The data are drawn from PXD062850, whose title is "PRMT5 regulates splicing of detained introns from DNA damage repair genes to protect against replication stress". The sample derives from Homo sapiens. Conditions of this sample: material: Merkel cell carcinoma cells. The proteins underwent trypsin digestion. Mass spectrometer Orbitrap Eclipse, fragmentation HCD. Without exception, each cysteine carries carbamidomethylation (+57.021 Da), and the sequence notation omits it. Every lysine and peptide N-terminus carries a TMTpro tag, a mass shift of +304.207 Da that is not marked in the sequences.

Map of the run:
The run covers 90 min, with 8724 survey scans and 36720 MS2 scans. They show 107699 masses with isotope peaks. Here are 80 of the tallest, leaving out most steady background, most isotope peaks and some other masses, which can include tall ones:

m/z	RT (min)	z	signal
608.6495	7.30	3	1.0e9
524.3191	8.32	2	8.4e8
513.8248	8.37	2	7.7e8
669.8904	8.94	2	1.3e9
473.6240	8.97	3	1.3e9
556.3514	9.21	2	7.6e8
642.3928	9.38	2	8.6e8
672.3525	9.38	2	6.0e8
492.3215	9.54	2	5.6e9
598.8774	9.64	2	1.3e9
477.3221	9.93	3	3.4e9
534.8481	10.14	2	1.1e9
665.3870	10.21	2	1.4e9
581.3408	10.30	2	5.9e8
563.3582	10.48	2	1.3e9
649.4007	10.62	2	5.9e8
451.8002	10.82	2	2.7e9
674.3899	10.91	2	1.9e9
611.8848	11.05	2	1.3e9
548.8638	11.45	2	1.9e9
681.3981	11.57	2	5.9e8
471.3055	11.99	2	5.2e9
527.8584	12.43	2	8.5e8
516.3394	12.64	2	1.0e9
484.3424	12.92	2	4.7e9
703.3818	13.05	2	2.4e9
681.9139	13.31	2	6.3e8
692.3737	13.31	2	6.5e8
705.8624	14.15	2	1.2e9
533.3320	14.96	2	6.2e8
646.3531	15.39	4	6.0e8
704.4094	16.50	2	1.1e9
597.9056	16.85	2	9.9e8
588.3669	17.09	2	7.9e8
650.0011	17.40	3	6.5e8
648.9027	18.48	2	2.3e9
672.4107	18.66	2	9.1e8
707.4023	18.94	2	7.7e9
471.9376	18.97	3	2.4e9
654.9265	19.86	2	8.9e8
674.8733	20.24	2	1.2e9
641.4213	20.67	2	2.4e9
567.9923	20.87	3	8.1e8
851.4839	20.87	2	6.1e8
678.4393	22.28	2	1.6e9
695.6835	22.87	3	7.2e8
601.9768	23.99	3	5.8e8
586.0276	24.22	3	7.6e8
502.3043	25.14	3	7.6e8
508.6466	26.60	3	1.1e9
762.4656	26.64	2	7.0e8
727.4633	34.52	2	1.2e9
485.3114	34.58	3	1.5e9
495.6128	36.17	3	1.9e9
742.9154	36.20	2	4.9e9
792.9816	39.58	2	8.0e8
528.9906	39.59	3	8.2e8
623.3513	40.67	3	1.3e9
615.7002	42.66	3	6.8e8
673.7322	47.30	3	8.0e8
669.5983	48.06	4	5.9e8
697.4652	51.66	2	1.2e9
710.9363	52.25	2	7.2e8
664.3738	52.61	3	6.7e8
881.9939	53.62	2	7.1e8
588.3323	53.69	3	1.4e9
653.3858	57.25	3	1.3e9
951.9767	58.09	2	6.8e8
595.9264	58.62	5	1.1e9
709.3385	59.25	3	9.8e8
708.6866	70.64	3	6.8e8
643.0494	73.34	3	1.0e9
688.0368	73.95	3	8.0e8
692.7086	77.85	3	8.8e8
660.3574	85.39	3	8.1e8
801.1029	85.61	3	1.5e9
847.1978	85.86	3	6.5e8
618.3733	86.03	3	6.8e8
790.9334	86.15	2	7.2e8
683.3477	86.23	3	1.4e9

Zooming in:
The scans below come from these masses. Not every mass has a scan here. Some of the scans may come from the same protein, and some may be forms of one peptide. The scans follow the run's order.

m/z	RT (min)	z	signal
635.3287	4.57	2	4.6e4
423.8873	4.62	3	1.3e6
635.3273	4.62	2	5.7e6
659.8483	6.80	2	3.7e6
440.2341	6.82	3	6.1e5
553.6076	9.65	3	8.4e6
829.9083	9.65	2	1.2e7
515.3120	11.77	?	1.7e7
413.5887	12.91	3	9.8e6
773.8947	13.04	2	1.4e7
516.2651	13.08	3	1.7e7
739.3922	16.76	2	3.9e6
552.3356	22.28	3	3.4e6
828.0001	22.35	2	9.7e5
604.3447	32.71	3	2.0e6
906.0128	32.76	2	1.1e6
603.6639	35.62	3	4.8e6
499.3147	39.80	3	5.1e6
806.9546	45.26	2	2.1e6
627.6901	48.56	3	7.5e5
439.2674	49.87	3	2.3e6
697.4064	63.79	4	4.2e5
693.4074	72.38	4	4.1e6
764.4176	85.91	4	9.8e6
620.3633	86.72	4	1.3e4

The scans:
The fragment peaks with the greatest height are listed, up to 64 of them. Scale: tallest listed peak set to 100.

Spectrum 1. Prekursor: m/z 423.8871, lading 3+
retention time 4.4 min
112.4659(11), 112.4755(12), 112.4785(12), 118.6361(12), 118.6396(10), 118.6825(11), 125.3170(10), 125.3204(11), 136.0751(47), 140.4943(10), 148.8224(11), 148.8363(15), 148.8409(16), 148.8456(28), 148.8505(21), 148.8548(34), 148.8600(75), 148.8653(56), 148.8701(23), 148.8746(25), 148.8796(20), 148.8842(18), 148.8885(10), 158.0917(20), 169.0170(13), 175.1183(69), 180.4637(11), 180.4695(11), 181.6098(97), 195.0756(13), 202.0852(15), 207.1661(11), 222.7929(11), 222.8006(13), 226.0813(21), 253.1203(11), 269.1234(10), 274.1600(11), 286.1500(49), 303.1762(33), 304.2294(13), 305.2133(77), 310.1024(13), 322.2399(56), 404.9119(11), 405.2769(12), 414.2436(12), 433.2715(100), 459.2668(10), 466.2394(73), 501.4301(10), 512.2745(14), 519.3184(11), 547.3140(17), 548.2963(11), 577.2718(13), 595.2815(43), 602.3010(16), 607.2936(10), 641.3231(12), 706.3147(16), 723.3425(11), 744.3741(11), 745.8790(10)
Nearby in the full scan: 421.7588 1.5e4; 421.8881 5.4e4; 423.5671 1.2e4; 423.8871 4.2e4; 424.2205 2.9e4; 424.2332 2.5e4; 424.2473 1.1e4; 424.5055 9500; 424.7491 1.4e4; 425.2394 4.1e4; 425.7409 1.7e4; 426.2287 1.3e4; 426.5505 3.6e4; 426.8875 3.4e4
Fragment annotation: 175.1183 = y1 +R, 303.1762 = y2 +Q, 466.2394 = y3 +Y, 595.2815 = y4 +E, 723.3425 = y5 +Q, 433.2715 = b1 +Q, 547.3140 = b2 +N, 158.0917 = y1-NH3, 286.1500 = y2-NH3, 577.2718 = y4-H2O, 706.3147 = y5-NH3, 405.2769 = a1, 519.3184 = a2, 136.0751 = imm. Y, 305.2133 = tag ion
Suggested sequence: QNQEYQR [0.99]
Source protein: Keratin, type I cytoskeletal 19 (KRT19, P08727) (or a close relative)

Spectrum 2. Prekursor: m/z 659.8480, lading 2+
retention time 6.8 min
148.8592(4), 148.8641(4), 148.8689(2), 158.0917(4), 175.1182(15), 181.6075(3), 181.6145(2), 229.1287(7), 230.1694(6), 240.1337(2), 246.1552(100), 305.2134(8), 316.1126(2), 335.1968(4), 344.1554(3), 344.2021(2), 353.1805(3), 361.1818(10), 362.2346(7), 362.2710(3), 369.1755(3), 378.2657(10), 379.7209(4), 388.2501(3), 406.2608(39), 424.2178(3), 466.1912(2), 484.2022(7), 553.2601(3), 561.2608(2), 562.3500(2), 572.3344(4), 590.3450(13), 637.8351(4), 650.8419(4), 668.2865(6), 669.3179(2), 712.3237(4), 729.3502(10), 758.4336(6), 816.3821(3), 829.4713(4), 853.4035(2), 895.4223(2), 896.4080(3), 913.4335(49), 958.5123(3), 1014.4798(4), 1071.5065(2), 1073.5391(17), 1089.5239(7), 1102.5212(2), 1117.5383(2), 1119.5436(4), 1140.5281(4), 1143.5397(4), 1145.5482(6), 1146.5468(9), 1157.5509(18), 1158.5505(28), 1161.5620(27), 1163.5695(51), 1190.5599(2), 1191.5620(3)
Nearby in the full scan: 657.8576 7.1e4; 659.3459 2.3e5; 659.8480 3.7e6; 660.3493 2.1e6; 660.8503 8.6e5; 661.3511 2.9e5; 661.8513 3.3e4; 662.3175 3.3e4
Fragment annotation: 175.1182 = y1 +R, 246.1552 = y2 +A, 361.1818 = y3 +D, 561.2608 = y5 +AE, 729.3502 = y7 +PA, 816.3821 = y8 +S, 913.4335 = y9 +P, 406.2608 = b1 +T, 590.3450 = b3 +PS, 758.4336 = b5 +PA, 829.4713 = b6 +A, 958.5123 = b7 +E, 1073.5391 = b8 +D, 158.0917 = y1-NH3, 229.1287 = y2-NH3, 344.1554 = y3-NH3, 712.3237 = y7-NH3, 895.4223 = y9-H2O, 896.4080 = y9-NH3, 572.3344 = b3-H2O, 378.2657 = a1, 562.3500 = a3, 650.8419 = parent-H2O^2, 240.1337 = internal PAA, 316.1126 = internal AED, 353.1805 = internal PSPA, 369.1755 = internal PAAE, 424.2178 = internal PSPAA, 484.2022 = internal PAAED, 553.2601 = internal PSPAAE, 305.2134 = tag ion
Suggested sequence: TPSPAAEDAR [0.99]
Source protein: Symplekin (SYMPK, Q92797)

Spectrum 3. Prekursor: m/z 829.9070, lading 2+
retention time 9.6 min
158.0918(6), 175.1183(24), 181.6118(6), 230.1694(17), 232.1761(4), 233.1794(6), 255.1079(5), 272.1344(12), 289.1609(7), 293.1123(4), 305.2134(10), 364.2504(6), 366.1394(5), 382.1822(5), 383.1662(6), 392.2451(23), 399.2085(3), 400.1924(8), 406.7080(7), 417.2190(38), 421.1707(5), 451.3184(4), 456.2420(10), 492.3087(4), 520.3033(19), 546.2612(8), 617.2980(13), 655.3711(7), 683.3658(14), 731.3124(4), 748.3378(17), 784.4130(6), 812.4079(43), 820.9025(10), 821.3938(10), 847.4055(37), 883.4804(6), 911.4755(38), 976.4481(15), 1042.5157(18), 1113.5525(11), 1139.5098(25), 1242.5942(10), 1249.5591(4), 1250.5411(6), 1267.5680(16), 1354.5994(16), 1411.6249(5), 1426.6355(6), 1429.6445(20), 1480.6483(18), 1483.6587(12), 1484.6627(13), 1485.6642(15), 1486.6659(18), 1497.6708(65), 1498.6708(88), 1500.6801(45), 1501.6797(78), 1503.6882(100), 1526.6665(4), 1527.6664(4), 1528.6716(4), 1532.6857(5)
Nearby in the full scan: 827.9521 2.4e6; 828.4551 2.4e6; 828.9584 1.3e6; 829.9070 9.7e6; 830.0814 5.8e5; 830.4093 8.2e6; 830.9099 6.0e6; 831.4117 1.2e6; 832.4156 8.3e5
Fragment annotation: 175.1183 = y1 +R, 289.1609 = y2 +N, 417.2190 = y3 +Q, 546.2612 = y4 +E, 617.2980 = y5 +A, 748.3378 = y6 +M, 847.4055 = y7 +V, 976.4481 = y8 +E, 1139.5098 = y9 +Y, 1267.5680 = y10 +Q, 392.2451 = b1 +S, 520.3033 = b2 +Q, 683.3658 = b3 +Y, 812.4079 = b4 +E, 911.4755 = b5 +V, 1042.5157 = b6 +M, 1113.5525 = b7 +A, 1242.5942 = b8 +E, 158.0918 = y1-NH3, 272.1344 = y2-NH3, 399.2085 = y3-H2O, 400.1924 = y3-NH3, 731.3124 = y6-NH3, 1249.5591 = y10-H2O, 1250.5411 = y10-NH3, 364.2504 = a1, 492.3087 = a2, 655.3711 = a3, 784.4130 = a4, 883.4804 = a5, 820.9025 = parent-H2O^2, 821.3938 = parent-NH3^2, 293.1123 = internal YE, 421.1707 = internal QYE, 305.2134 = tag ion
Suggested sequence: SQYEVMAEQNR [0.99]
Source protein: Keratin, type I cytoskeletal 19 (KRT19, P08727) (or a close relative)

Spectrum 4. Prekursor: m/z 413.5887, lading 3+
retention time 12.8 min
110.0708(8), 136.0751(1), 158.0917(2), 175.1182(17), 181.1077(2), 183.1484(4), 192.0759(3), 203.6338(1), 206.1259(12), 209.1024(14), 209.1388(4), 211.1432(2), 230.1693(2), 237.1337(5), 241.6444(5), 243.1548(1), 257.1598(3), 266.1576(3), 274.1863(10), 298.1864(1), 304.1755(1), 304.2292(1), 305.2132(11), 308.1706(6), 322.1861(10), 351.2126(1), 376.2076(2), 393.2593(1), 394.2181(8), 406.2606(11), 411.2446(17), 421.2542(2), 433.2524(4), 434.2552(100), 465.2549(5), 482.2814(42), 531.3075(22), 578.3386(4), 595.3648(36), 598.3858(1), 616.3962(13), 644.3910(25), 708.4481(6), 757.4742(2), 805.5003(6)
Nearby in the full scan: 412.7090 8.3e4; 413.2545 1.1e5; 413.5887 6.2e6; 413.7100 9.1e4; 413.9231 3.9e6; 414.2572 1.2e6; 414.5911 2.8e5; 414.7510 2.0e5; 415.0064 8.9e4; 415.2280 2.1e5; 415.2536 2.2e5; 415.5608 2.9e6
Fragment annotation: 175.1182 = y1 +R, 274.1863 = y2 +V, 411.2446 = y3 +H, 206.1259 = y3^2, 482.2814 = y4 +A, 241.6444 = y4^2, 595.3648 = y5 +L, 298.1864 = y5^2, 708.4481 = y6 +L, 805.5003 = y7 +P, 434.2552 = b1 +E, 531.3075 = b2 +P, 644.3910 = b3 +L, 757.4742 = b4 +L, 158.0917 = y1-NH3, 257.1598 = y2-NH3, 394.2181 = y3-NH3, 465.2549 = y4-NH3, 578.3386 = y5-NH3, 406.2606 = a1, 616.3962 = a3, 181.1077 = internal AH-CO, 183.1484 = internal PL-CO, 209.1024 = internal AH, 209.1388 = internal HV-CO, 211.1432 = internal PL, 237.1337 = internal HV, 308.1706 = internal AHV, 322.1861 = internal LAH, 421.2542 = internal LAHV, 110.0708 = imm. H, 305.2132 = tag ion
Suggested sequence: EPLLAHVR [0.99]
Source protein: Symplekin (SYMPK, Q92797)

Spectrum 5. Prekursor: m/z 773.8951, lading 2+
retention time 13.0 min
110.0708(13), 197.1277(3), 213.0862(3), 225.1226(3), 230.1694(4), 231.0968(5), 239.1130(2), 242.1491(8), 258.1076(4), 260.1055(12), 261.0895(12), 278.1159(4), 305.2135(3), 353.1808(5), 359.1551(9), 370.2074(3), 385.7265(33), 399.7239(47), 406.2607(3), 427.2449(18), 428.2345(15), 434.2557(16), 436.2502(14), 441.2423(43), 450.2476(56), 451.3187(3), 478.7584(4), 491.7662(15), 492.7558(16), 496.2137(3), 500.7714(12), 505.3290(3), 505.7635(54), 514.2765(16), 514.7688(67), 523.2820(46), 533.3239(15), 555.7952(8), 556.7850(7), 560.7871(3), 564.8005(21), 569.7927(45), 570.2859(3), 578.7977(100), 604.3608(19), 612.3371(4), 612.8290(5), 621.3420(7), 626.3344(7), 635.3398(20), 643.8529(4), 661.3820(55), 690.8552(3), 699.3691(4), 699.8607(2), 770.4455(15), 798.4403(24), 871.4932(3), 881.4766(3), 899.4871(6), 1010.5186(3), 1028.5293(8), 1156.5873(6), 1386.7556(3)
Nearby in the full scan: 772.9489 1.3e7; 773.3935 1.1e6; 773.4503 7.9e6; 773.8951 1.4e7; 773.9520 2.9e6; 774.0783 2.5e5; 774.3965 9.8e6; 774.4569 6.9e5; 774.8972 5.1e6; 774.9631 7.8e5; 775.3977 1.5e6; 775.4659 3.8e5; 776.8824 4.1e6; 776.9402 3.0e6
Fragment annotation: 278.1159 = y2 +QM, 434.2557 = b1 +E, 533.3239 = b2 +V, 604.3608 = b3 +A, 661.3820 = b4 +G, 798.4403 = b5 +H, 399.7239 = b5^2, 899.4871 = b6 +T, 450.2476 = b6^2, 1028.5293 = b7 +E, 514.7688 = b7^2, 1156.5873 = b8 +Q, 578.7977 = b8^2, 635.3398 = b9^2 +L, 699.3691 = b10^2 +Q, 260.1055 = y2-H2O, 261.0895 = y2-NH3, 881.4766 = b6-H2O, 441.2423 = b6-H2O^2, 1010.5186 = b7-H2O, 505.7635 = b7-H2O^2, 569.7927 = b8-H2O^2, 570.2859 = b8-NH3^2, 626.3344 = b9-H2O^2, 690.8552 = b10-NH3^2, 406.2607 = a1, 505.3290 = a2, 770.4455 = a5, 871.4932 = a6, 213.0862 = internal TE-H2O, 231.0968 = internal TE, 239.1130 = internal HT, 242.1491 = internal QL, 258.1076 = internal EQ, 359.1551 = internal TEQ, 370.2074 = internal QLQ, 496.2137 = internal HTEQ, 110.0708 = imm. H, 305.2135 = tag ion
Suggested sequence: EVAGHTEQLQM [0.99]
Source protein: Keratin, type I cytoskeletal 19 (KRT19, P08727) (or a close relative)

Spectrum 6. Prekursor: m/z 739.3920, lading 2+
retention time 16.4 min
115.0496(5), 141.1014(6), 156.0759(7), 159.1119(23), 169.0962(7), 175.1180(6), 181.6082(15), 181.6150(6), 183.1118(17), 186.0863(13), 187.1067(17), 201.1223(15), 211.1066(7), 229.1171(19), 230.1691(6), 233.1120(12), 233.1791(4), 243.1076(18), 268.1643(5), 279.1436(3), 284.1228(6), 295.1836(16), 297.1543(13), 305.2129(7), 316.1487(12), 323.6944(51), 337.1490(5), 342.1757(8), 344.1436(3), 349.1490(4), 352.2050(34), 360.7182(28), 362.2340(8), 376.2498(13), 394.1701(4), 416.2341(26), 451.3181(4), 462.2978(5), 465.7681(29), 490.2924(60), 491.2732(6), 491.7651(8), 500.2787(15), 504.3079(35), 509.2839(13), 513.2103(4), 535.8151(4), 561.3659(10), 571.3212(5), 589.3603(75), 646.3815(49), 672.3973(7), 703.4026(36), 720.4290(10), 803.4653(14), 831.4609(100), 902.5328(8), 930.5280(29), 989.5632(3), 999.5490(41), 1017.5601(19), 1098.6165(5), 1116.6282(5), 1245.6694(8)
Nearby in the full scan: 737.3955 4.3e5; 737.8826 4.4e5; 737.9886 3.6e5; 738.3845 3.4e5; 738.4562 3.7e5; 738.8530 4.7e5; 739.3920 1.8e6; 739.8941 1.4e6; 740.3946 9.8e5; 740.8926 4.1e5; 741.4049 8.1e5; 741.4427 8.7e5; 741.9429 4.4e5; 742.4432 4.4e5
Fragment annotation: 233.1120 = y2 +VD, 362.2340 = b1 +G, 490.2924 = b2 +Q, 589.3603 = b3 +V, 646.3815 = b4 +G, 703.4026 = b5 +G, 831.4609 = b6 +Q, 930.5280 = b7 +V, 1017.5601 = b8 +S, 1116.6282 = b9 +V, 1245.6694 = b10 +E, 344.1436 = y3-H2O, 999.5490 = b8-H2O, 1098.6165 = b9-H2O, 462.2978 = a2, 561.3659 = a3, 803.4653 = a6, 902.5328 = a7, 989.5632 = a8, 115.0496 = internal GG, 159.1119 = internal VS-CO, 169.0962 = internal VS-H2O, 186.0863 = internal GQ, 187.1067 = internal VS, 201.1223 = internal VE-CO, 211.1066 = internal VE-H2O, 229.1171 = internal VE, 243.1076 = internal GGQ, 316.1487 = internal SVE, 342.1757 = internal QVGG, 305.2129 = tag ion
Suggested sequence: GQVGGQVSVEVD [0.99]
Source protein: Keratin, type I cytoskeletal 19 (KRT19, P08727) (or a close relative)

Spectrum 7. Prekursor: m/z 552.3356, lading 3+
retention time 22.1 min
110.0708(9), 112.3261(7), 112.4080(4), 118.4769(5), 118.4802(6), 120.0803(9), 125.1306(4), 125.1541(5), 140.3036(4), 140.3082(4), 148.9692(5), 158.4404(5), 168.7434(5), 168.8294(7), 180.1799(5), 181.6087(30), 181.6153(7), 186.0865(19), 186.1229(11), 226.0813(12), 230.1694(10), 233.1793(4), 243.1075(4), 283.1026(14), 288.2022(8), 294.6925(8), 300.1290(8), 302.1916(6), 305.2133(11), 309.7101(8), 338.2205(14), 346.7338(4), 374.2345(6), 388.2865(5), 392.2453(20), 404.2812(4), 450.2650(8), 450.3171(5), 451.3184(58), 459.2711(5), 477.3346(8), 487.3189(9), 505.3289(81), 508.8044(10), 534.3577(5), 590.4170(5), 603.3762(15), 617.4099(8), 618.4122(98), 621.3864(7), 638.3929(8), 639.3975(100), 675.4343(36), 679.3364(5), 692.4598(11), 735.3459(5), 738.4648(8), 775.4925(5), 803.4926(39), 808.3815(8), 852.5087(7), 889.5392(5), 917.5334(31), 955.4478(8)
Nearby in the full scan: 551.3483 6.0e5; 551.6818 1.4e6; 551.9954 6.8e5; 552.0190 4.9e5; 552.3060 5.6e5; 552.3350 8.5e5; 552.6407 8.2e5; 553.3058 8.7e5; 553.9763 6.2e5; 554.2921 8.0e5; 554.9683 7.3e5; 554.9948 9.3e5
Fragment annotation: 451.3184 = y1 +K, 639.3975 = y3 +ST, 738.4648 = y4 +V, 852.5087 = y5 +N, 392.2453 = b1 +S, 505.3289 = b2 +L, 618.4122 = b3 +L, 675.4343 = b4 +G, 803.4926 = b5 +Q, 917.5334 = b6 +N, 534.3577 = y2-H2O, 621.3864 = y3-H2O, 487.3189 = b2-H2O, 477.3346 = a2, 590.4170 = a3, 775.4925 = a5, 889.5392 = a6, 186.0865 = internal GQ, 243.1075 = internal QN, 300.1290 = internal GQN, 305.2133 = tag ion
Suggested sequence: SLLGQNVSTK [0.99]
Source protein: Trafficking protein particle complex subunit 9 (TRAPPC9, Q96Q05)

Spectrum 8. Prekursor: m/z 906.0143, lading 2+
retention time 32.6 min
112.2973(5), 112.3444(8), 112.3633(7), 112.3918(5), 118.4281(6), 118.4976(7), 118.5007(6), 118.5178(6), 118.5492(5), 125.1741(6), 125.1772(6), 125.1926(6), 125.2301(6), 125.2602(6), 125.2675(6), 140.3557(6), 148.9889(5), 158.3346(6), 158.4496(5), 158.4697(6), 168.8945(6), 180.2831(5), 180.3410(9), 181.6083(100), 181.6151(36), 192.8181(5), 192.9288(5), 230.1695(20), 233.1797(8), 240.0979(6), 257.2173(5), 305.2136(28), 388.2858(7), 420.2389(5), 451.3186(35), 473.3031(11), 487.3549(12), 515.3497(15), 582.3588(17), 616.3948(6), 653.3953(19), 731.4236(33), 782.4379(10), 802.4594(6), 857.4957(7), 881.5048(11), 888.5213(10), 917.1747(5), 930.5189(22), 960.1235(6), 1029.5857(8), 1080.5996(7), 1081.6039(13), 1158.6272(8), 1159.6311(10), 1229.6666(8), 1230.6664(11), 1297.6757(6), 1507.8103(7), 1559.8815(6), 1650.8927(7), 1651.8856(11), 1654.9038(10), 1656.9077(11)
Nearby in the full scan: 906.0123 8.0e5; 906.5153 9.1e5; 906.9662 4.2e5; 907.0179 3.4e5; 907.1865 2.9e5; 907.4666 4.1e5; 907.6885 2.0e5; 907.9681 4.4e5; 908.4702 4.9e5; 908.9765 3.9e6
Fragment annotation: 451.3186 = y1 +K, 582.3588 = y2 +M, 653.3953 = y3 +A, 782.4379 = y4 +E, 881.5048 = y5 +V, 1080.5996 = y7 +AQ, 515.3497 = b2 +PL, 616.3948 = b3 +T, 731.4236 = b4 +D, 802.4594 = b5 +A, 930.5189 = b6 +Q, 1029.5857 = b7 +V, 1158.6272 = b8 +E, 1229.6666 = b9 +A, 487.3549 = a2, 305.2136 = tag ion, 1159.6311 = b8 M+1, 1230.6664 = b9 M+1
Suggested sequence: PLTDAQVEAMK [0.99]
Source protein: Symplekin (SYMPK, Q92797)

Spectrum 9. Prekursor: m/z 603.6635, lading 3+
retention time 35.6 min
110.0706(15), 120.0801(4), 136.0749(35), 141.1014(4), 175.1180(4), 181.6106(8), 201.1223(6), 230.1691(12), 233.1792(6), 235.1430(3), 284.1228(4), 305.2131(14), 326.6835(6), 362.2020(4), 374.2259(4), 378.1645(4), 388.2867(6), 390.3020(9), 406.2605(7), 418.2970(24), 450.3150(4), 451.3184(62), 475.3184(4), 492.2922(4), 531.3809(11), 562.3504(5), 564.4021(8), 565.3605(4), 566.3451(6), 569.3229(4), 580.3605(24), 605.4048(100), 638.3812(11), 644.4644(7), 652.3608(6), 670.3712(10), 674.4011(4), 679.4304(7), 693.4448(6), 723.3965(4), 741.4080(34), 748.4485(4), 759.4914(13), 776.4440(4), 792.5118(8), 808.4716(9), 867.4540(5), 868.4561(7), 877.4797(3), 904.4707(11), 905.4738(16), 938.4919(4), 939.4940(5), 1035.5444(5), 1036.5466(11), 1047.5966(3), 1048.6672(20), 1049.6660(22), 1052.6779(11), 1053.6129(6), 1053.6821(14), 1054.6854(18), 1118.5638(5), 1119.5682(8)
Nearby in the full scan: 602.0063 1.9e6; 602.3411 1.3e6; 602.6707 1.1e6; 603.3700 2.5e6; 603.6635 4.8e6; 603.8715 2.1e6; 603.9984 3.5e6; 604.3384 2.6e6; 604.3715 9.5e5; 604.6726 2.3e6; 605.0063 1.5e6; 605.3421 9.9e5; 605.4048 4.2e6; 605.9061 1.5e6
Fragment annotation: 175.1180 = y1 +R, 492.2922 = y4 +AVF, 418.2970 = b1 +L, 638.3812 = b3 +YG, 390.3020 = a1, 110.0706 = imm. H, 120.0801 = imm. F, 136.0749 = imm. Y, 305.2131 = tag ion
Suggested sequence: LYGHPATCLAVFR [0.55]
Source protein: General transcription factor IIH subunit 4 (GTF2H4, Q92759), if the peptide is right

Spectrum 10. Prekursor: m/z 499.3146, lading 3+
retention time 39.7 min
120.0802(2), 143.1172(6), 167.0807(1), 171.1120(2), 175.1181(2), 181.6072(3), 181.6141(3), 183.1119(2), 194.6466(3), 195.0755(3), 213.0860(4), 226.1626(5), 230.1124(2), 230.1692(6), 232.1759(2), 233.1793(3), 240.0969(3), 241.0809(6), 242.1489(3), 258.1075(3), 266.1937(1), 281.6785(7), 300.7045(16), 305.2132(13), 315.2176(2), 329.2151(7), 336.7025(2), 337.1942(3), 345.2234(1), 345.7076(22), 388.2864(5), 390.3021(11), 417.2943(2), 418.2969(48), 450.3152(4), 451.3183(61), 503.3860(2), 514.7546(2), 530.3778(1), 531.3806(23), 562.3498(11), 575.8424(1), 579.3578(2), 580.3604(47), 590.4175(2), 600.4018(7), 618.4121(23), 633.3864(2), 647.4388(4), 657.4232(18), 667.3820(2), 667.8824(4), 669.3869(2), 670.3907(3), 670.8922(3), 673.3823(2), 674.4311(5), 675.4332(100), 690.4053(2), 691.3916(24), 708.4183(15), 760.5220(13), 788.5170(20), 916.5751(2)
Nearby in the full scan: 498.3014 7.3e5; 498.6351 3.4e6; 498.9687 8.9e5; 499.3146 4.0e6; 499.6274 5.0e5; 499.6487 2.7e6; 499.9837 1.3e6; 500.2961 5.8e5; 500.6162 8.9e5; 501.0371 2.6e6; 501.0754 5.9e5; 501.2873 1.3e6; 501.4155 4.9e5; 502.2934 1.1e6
Fragment annotation: 451.3183 = y1 +K, 226.1626 = y1^2, 580.3604 = y2 +E, 708.4183 = y3 +Q, 418.2969 = b1 +L, 531.3806 = b2 +L, 618.4121 = b3 +S, 675.4332 = b4 +G, 788.5170 = b5 +L, 916.5751 = b6 +Q, 562.3498 = y2-H2O, 281.6785 = y2-H2O^2, 690.4053 = y3-H2O, 691.3916 = y3-NH3, 345.7076 = y3-H2O^2, 600.4018 = b3-H2O, 657.4232 = b4-H2O, 390.3021 = a1, 503.3860 = a2, 590.4175 = a3, 647.4388 = a4, 760.5220 = a5, 143.1172 = internal GL-CO, 171.1120 = internal GL, 230.1124 = internal QE-CO, 240.0969 = internal QE-H2O, 242.1489 = internal LQ, 258.1075 = internal QE, 305.2132 = tag ion
Suggested sequence: LLSGLQEK [0.99]
Source protein: Symplekin (SYMPK, Q92797)

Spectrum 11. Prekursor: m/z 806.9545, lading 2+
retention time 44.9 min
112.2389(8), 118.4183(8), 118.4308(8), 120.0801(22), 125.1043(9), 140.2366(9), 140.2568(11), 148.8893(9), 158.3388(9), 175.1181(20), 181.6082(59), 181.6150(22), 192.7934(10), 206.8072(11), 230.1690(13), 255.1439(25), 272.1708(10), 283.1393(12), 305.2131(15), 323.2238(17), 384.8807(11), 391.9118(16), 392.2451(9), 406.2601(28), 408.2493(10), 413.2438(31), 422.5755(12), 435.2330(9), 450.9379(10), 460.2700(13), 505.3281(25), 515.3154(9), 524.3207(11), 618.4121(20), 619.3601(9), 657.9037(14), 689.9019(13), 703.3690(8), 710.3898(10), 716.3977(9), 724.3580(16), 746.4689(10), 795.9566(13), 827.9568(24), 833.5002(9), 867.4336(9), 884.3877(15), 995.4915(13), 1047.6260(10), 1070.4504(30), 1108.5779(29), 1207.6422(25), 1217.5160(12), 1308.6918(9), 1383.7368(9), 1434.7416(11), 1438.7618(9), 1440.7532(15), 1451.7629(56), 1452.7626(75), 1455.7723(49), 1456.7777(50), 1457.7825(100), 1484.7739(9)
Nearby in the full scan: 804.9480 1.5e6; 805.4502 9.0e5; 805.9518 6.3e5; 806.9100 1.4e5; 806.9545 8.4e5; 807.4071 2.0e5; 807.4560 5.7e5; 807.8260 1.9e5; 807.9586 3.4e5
Fragment annotation: 175.1181 = y1 +R, 272.1708 = y2 +P, 435.2330 = y3 +Y, 867.4336 = y7, 995.4915 = y8 +Q, 1108.5779 = y9 +I, 1207.6422 = y10 +V, 406.2601 = b1 +T, 505.3281 = b2 +V, 618.4121 = b3 +I, 746.4689 = b4 +Q, 833.5002 = b5 +S, 1047.6260 = b7 +LT, 255.1439 = y2-NH3, 305.2131 = tag ion
Suggested sequence: TVIQSLTMYPR [0.99]
Source protein: Symplekin (SYMPK, Q92797)

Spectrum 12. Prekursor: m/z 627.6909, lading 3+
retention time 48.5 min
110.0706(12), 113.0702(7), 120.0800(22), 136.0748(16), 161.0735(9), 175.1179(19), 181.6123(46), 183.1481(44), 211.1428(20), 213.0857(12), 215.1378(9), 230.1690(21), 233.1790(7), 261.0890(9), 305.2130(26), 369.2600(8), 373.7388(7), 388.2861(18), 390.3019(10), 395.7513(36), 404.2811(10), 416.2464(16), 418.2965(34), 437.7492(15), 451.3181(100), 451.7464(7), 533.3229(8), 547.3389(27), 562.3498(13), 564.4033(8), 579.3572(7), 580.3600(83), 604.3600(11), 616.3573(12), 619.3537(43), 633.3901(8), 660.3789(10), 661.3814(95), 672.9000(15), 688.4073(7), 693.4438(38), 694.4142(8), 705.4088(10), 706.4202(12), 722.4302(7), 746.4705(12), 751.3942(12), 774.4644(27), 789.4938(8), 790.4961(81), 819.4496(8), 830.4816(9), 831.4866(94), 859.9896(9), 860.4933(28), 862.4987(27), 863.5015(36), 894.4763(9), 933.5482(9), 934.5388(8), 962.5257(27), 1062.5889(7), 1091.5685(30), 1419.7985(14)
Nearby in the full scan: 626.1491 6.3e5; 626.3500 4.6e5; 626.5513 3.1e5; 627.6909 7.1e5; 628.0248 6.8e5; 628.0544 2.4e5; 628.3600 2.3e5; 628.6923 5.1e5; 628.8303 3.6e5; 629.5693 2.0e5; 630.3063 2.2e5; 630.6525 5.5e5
Fragment annotation: 451.3181 = y1 +K, 580.3600 = y2 +E, 693.4438 = y3 +L, 790.4961 = y4 +P, 395.7513 = y4^2, 418.2965 = b1 +L, 547.3389 = b2 +E, 661.3814 = b3 +N, 774.4644 = b4 +I, 831.4866 = b5 +G, 962.5257 = b6 +M, 1091.5685 = b7 +E, 562.3498 = y2-H2O, 390.3019 = a1, 633.3901 = a3, 746.4705 = a4, 183.1481 = internal PL-CO, 211.1428 = internal PL, 261.0890 = internal ME, 305.2130 = tag ion
Suggested sequence: LENIGMEPLEK [0.99]
Source protein: Trafficking protein particle complex subunit 9 (TRAPPC9, Q96Q05)
Probable second peptide in the scan: VEATNTLIDPAYLR, 3+, precursor 627.35. Ions: 175.1179 = y1, 533.3229 = b2, 604.3600 = b3, 619.3537 = y5, 705.4088 = b4, 819.4496 = b5

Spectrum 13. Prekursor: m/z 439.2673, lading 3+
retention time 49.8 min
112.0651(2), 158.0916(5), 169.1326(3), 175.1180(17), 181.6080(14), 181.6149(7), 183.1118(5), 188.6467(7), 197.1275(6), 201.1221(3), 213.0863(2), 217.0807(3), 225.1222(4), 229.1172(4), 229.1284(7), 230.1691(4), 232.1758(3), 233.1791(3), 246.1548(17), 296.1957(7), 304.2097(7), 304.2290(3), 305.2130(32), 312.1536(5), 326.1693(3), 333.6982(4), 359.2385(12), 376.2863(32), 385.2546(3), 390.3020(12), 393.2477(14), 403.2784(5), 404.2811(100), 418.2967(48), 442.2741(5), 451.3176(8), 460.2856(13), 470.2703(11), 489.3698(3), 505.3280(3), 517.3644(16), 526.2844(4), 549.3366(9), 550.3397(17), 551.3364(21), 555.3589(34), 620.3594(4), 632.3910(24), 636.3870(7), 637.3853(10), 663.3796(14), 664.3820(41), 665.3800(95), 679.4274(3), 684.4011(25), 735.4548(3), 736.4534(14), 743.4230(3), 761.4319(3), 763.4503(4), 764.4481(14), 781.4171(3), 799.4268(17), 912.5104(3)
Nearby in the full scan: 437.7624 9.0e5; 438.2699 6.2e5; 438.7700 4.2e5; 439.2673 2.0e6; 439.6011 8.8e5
Fragment annotation: 175.1180 = y1 +R, 246.1548 = y2 +A, 359.2385 = y3 +L, 442.2741 = y4 +T[Dehydrated], 555.3589 = y5 +L, 684.4011 = y6 +E, 799.4268 = y7 +D, 912.5104 = y8 +L, 404.2811 = b1 +V, 517.3644 = b2 +L, 632.3910 = b3 +D, 761.4319 = b4 +E, 158.0916 = y1-NH3, 229.1284 = y2-NH3, 333.6982 = y6-H2O^2, 781.4171 = y7-H2O, 743.4230 = b4-H2O, 376.2863 = a1, 489.3698 = a2, 326.1693 = internal ELT[Dehydrated], 305.2130 = tag ion
Suggested sequence: VLDELT[Dehydrated]LAR [0.75]
Source protein: Keratin, type I cytoskeletal 19 (KRT19, P08727) (or a close relative), if the peptide is right

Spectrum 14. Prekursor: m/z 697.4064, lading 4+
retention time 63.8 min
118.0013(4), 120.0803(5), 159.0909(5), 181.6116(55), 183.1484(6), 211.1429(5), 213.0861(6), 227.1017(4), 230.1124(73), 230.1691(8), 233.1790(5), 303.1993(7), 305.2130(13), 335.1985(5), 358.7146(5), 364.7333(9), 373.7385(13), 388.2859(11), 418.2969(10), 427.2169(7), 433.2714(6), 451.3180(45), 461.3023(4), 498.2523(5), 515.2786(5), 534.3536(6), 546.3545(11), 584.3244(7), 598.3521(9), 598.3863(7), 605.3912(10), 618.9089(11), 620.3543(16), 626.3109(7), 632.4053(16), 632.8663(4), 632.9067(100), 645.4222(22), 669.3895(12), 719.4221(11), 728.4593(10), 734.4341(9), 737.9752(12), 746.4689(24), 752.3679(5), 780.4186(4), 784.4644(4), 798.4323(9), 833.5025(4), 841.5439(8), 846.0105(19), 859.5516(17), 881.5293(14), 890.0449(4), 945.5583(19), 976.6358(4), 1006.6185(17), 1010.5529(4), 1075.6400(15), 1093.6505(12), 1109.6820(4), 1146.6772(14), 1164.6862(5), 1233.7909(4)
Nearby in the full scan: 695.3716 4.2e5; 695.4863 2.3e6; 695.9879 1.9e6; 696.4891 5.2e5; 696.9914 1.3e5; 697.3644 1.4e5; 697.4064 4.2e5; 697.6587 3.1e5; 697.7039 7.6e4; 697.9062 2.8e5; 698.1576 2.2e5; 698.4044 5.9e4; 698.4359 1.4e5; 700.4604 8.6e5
Fragment annotation: 451.3180 = y1 +K, 598.3521 = y2 +M[Oxidation], 669.3895 = y3 +A, 335.1985 = y3^2, 798.4323 = y4 +E, 418.2969 = b1 +L, 620.3543 = b3 +SD, 719.4221 = b4 +V, 632.9067 = b6^2 +LK, 737.9752 = b8^2 +PL, 846.0105 = b10^2 +TD, 881.5293 = b11^2 +A, 945.5583 = b12^2 +Q, 534.3536 = y2-CH4SO, 605.3912 = y3-CH4SO, 303.1993 = y3-CH4SO^2, 734.4341 = y4-CH4SO, 780.4186 = y4-H2O, 833.5025 = y5-CH4SO, 427.2169 = internal PLTD, 498.2523 = internal PLTDA, 626.3109 = internal PLTDAQ, 305.2130 = tag ion
Suggested sequence: LSDVLKPLTDAQVEAM[Oxidation]K [0.99]
Source protein: Symplekin (SYMPK, Q92797)

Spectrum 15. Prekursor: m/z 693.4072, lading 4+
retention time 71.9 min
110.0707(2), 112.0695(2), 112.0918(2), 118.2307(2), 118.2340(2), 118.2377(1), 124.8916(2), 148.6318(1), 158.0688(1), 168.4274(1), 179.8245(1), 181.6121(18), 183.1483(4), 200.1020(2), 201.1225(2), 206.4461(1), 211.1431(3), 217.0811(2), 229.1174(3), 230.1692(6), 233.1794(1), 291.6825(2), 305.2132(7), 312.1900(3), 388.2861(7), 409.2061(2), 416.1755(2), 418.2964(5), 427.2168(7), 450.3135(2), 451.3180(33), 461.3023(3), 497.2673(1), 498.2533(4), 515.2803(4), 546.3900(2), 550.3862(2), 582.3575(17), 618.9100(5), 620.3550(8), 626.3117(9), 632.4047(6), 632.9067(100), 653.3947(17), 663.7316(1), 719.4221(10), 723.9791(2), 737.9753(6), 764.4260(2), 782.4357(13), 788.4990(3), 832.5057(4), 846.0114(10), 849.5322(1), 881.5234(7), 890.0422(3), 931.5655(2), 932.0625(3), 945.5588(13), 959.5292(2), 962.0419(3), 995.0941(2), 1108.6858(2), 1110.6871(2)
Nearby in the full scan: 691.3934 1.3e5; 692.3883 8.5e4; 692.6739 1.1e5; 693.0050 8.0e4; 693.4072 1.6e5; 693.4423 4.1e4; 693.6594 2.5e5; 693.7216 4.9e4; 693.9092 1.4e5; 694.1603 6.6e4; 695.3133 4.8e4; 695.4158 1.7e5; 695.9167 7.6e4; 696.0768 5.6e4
Compared with scan 14, this peptide measures about 16.00 Da lighter. Shared peaks include that scan's b1, b3, b4, b6^2, b8^2, b10^2, b12^2 and y1. Moved by the same mass: scan 14's y2 to 582.3575, y3 to 653.3947, y4 to 782.4357.
Fragment annotation: 451.3180 = y1 +K, 582.3575 = y2 +M, 291.6825 = y2^2, 653.3947 = y3 +A, 782.4357 = y4 +E, 418.2964 = b1 +L, 620.3550 = b3 +SD, 719.4221 = b4 +V, 832.5057 = b5 +L, 632.9067 = b6^2 +K, 737.9753 = b8^2 +PL, 788.4990 = b9^2 +T, 846.0114 = b10^2 +D, 945.5588 = b12^2 +AQ, 995.0941 = b13^2 +V, 764.4260 = y4-H2O, 183.1483 = internal PL-CO, 200.1020 = internal AQ, 201.1225 = internal VE-CO, 211.1431 = internal PL, 217.0811 = internal TD, 229.1174 = internal VE, 312.1900 = internal PLT, 416.1755 = internal TDAQ, 427.2168 = internal PLTD, 498.2533 = internal PLTDA, 546.3900 = internal LK, 626.3117 = internal PLTDAQ, 305.2132 = tag ion
Suggested sequence: LSDVLKPLTDAQVEAMK [0.99]
Source protein: Symplekin (SYMPK, Q92797)

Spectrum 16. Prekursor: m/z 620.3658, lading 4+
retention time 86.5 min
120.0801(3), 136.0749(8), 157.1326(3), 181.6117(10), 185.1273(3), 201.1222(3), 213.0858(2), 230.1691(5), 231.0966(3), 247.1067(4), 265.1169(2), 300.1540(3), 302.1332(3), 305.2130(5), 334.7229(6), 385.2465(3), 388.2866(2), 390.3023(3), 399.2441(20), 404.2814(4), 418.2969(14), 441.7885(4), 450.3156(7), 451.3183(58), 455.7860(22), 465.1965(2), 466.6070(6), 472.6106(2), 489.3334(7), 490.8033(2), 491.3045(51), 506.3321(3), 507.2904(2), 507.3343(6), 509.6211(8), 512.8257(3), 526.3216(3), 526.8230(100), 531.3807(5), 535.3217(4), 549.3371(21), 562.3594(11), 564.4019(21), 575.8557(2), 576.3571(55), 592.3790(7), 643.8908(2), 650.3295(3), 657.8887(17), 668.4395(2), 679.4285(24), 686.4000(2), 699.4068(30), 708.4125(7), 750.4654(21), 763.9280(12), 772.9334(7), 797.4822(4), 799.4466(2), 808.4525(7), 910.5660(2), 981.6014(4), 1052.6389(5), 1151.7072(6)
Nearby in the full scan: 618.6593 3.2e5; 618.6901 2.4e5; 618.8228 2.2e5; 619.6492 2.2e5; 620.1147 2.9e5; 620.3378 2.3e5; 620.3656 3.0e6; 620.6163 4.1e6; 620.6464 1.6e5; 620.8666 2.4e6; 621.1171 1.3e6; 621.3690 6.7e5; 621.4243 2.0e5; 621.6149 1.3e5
Fragment annotation: 451.3183 = y1 +K, 564.4019 = y2 +I, 679.4285 = y3 +D, 750.4654 = y4 +A, 418.2969 = b1 +L, 531.3807 = b2 +I, 668.4395 = b3 +H, 334.7229 = b3^2, 797.4822 = b4 +E, 399.2441 = b4^2, 910.5660 = b5 +L, 455.7860 = b5^2, 981.6014 = b6 +A, 491.3045 = b6^2, 1052.6389 = b7 +A, 526.8230 = b7^2, 1151.7072 = b8 +V, 576.3571 = b8^2, 657.8887 = b9^2 +Y, 708.4125 = b10^2 +T, 772.9334 = b11^2 +E, 808.4525 = b12^2 +A, 699.4068 = b10-H2O^2, 763.9280 = b11-H2O^2, 799.4466 = b12-H2O^2, 390.3023 = a1, 157.1326 = internal LA-CO, 185.1273 = internal LA, 213.0858 = internal TE-H2O, 231.0966 = internal TE, 247.1067 = internal YT-H2O, 265.1169 = internal YT, 300.1540 = internal IAD, 302.1332 = internal TEA, 465.1965 = internal YTEA, 136.0749 = imm. Y, 305.2130 = tag ion
Suggested sequence: LIHELAAVYTEAIADIK [0.99]
Source protein: Symplekin (SYMPK, Q92797)

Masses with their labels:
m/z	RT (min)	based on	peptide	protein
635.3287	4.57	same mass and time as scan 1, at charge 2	QNQEYQR	KRT19 (or a close relative)
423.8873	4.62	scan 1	QNQEYQR	KRT19 (or a close relative)
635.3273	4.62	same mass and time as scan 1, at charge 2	QNQEYQR	KRT19 (or a close relative)
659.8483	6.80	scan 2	TPSPAAEDAR	SYMPK
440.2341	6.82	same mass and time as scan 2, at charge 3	TPSPAAEDAR	SYMPK
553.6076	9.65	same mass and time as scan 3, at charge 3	SQYEVMAEQNR	KRT19 (or a close relative)
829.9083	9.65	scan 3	SQYEVMAEQNR	KRT19 (or a close relative)
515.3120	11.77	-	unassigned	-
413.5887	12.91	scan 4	EPLLAHVR	SYMPK
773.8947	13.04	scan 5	EVAGHTEQLQM	KRT19 (or a close relative)
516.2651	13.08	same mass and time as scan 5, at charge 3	EVAGHTEQLQM	KRT19 (or a close relative)
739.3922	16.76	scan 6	GQVGGQVSVEVD	KRT19 (or a close relative)
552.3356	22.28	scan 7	SLLGQNVSTK	TRAPPC9
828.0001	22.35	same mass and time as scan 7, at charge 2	SLLGQNVSTK	TRAPPC9
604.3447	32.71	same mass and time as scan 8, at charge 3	PLTDAQVEAMK	SYMPK
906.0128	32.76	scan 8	PLTDAQVEAMK	SYMPK
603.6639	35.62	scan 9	LYGHPATCLAVFR (uncertain)	GTF2H4, if the peptide is right
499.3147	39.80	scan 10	LLSGLQEK	SYMPK
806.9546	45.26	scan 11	TVIQSLTMYPR	SYMPK
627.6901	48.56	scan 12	LENIGMEPLEK	TRAPPC9
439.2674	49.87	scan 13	VLDELT[Dehydrated]LAR (uncertain)	KRT19 (or a close relative), if the peptide is right
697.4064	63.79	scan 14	LSDVLKPLTDAQVEAM[Oxidation]K	SYMPK
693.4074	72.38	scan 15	LSDVLKPLTDAQVEAMK	SYMPK
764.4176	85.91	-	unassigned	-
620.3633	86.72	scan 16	LIHELAAVYTEAIADIK	SYMPK

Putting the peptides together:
- Scans 1, 3, 5 and 6: 4 peptides of Keratin, type I cytoskeletal 19 (KRT19, P08727). These scans cover residues 227-238, 254-264, 281-291 and 359-365 of its 400 residues. Scan 13 may belong here too.
- Scans 2, 4, 8, 10, 11, 14, 15 and 16: 7 peptides of Symplekin (SYMPK, Q92797). These scans cover residues 546-562, 649-656, 804-820, 1001-1011, 1073-1080 and 1257-1266 of its 1274 residues.
- Scans 7 and 12: 2 peptides of Trafficking protein particle complex subunit 9 (TRAPPC9, Q96Q05). These scans cover residues 559-568 and 738-748 of its 1148 residues.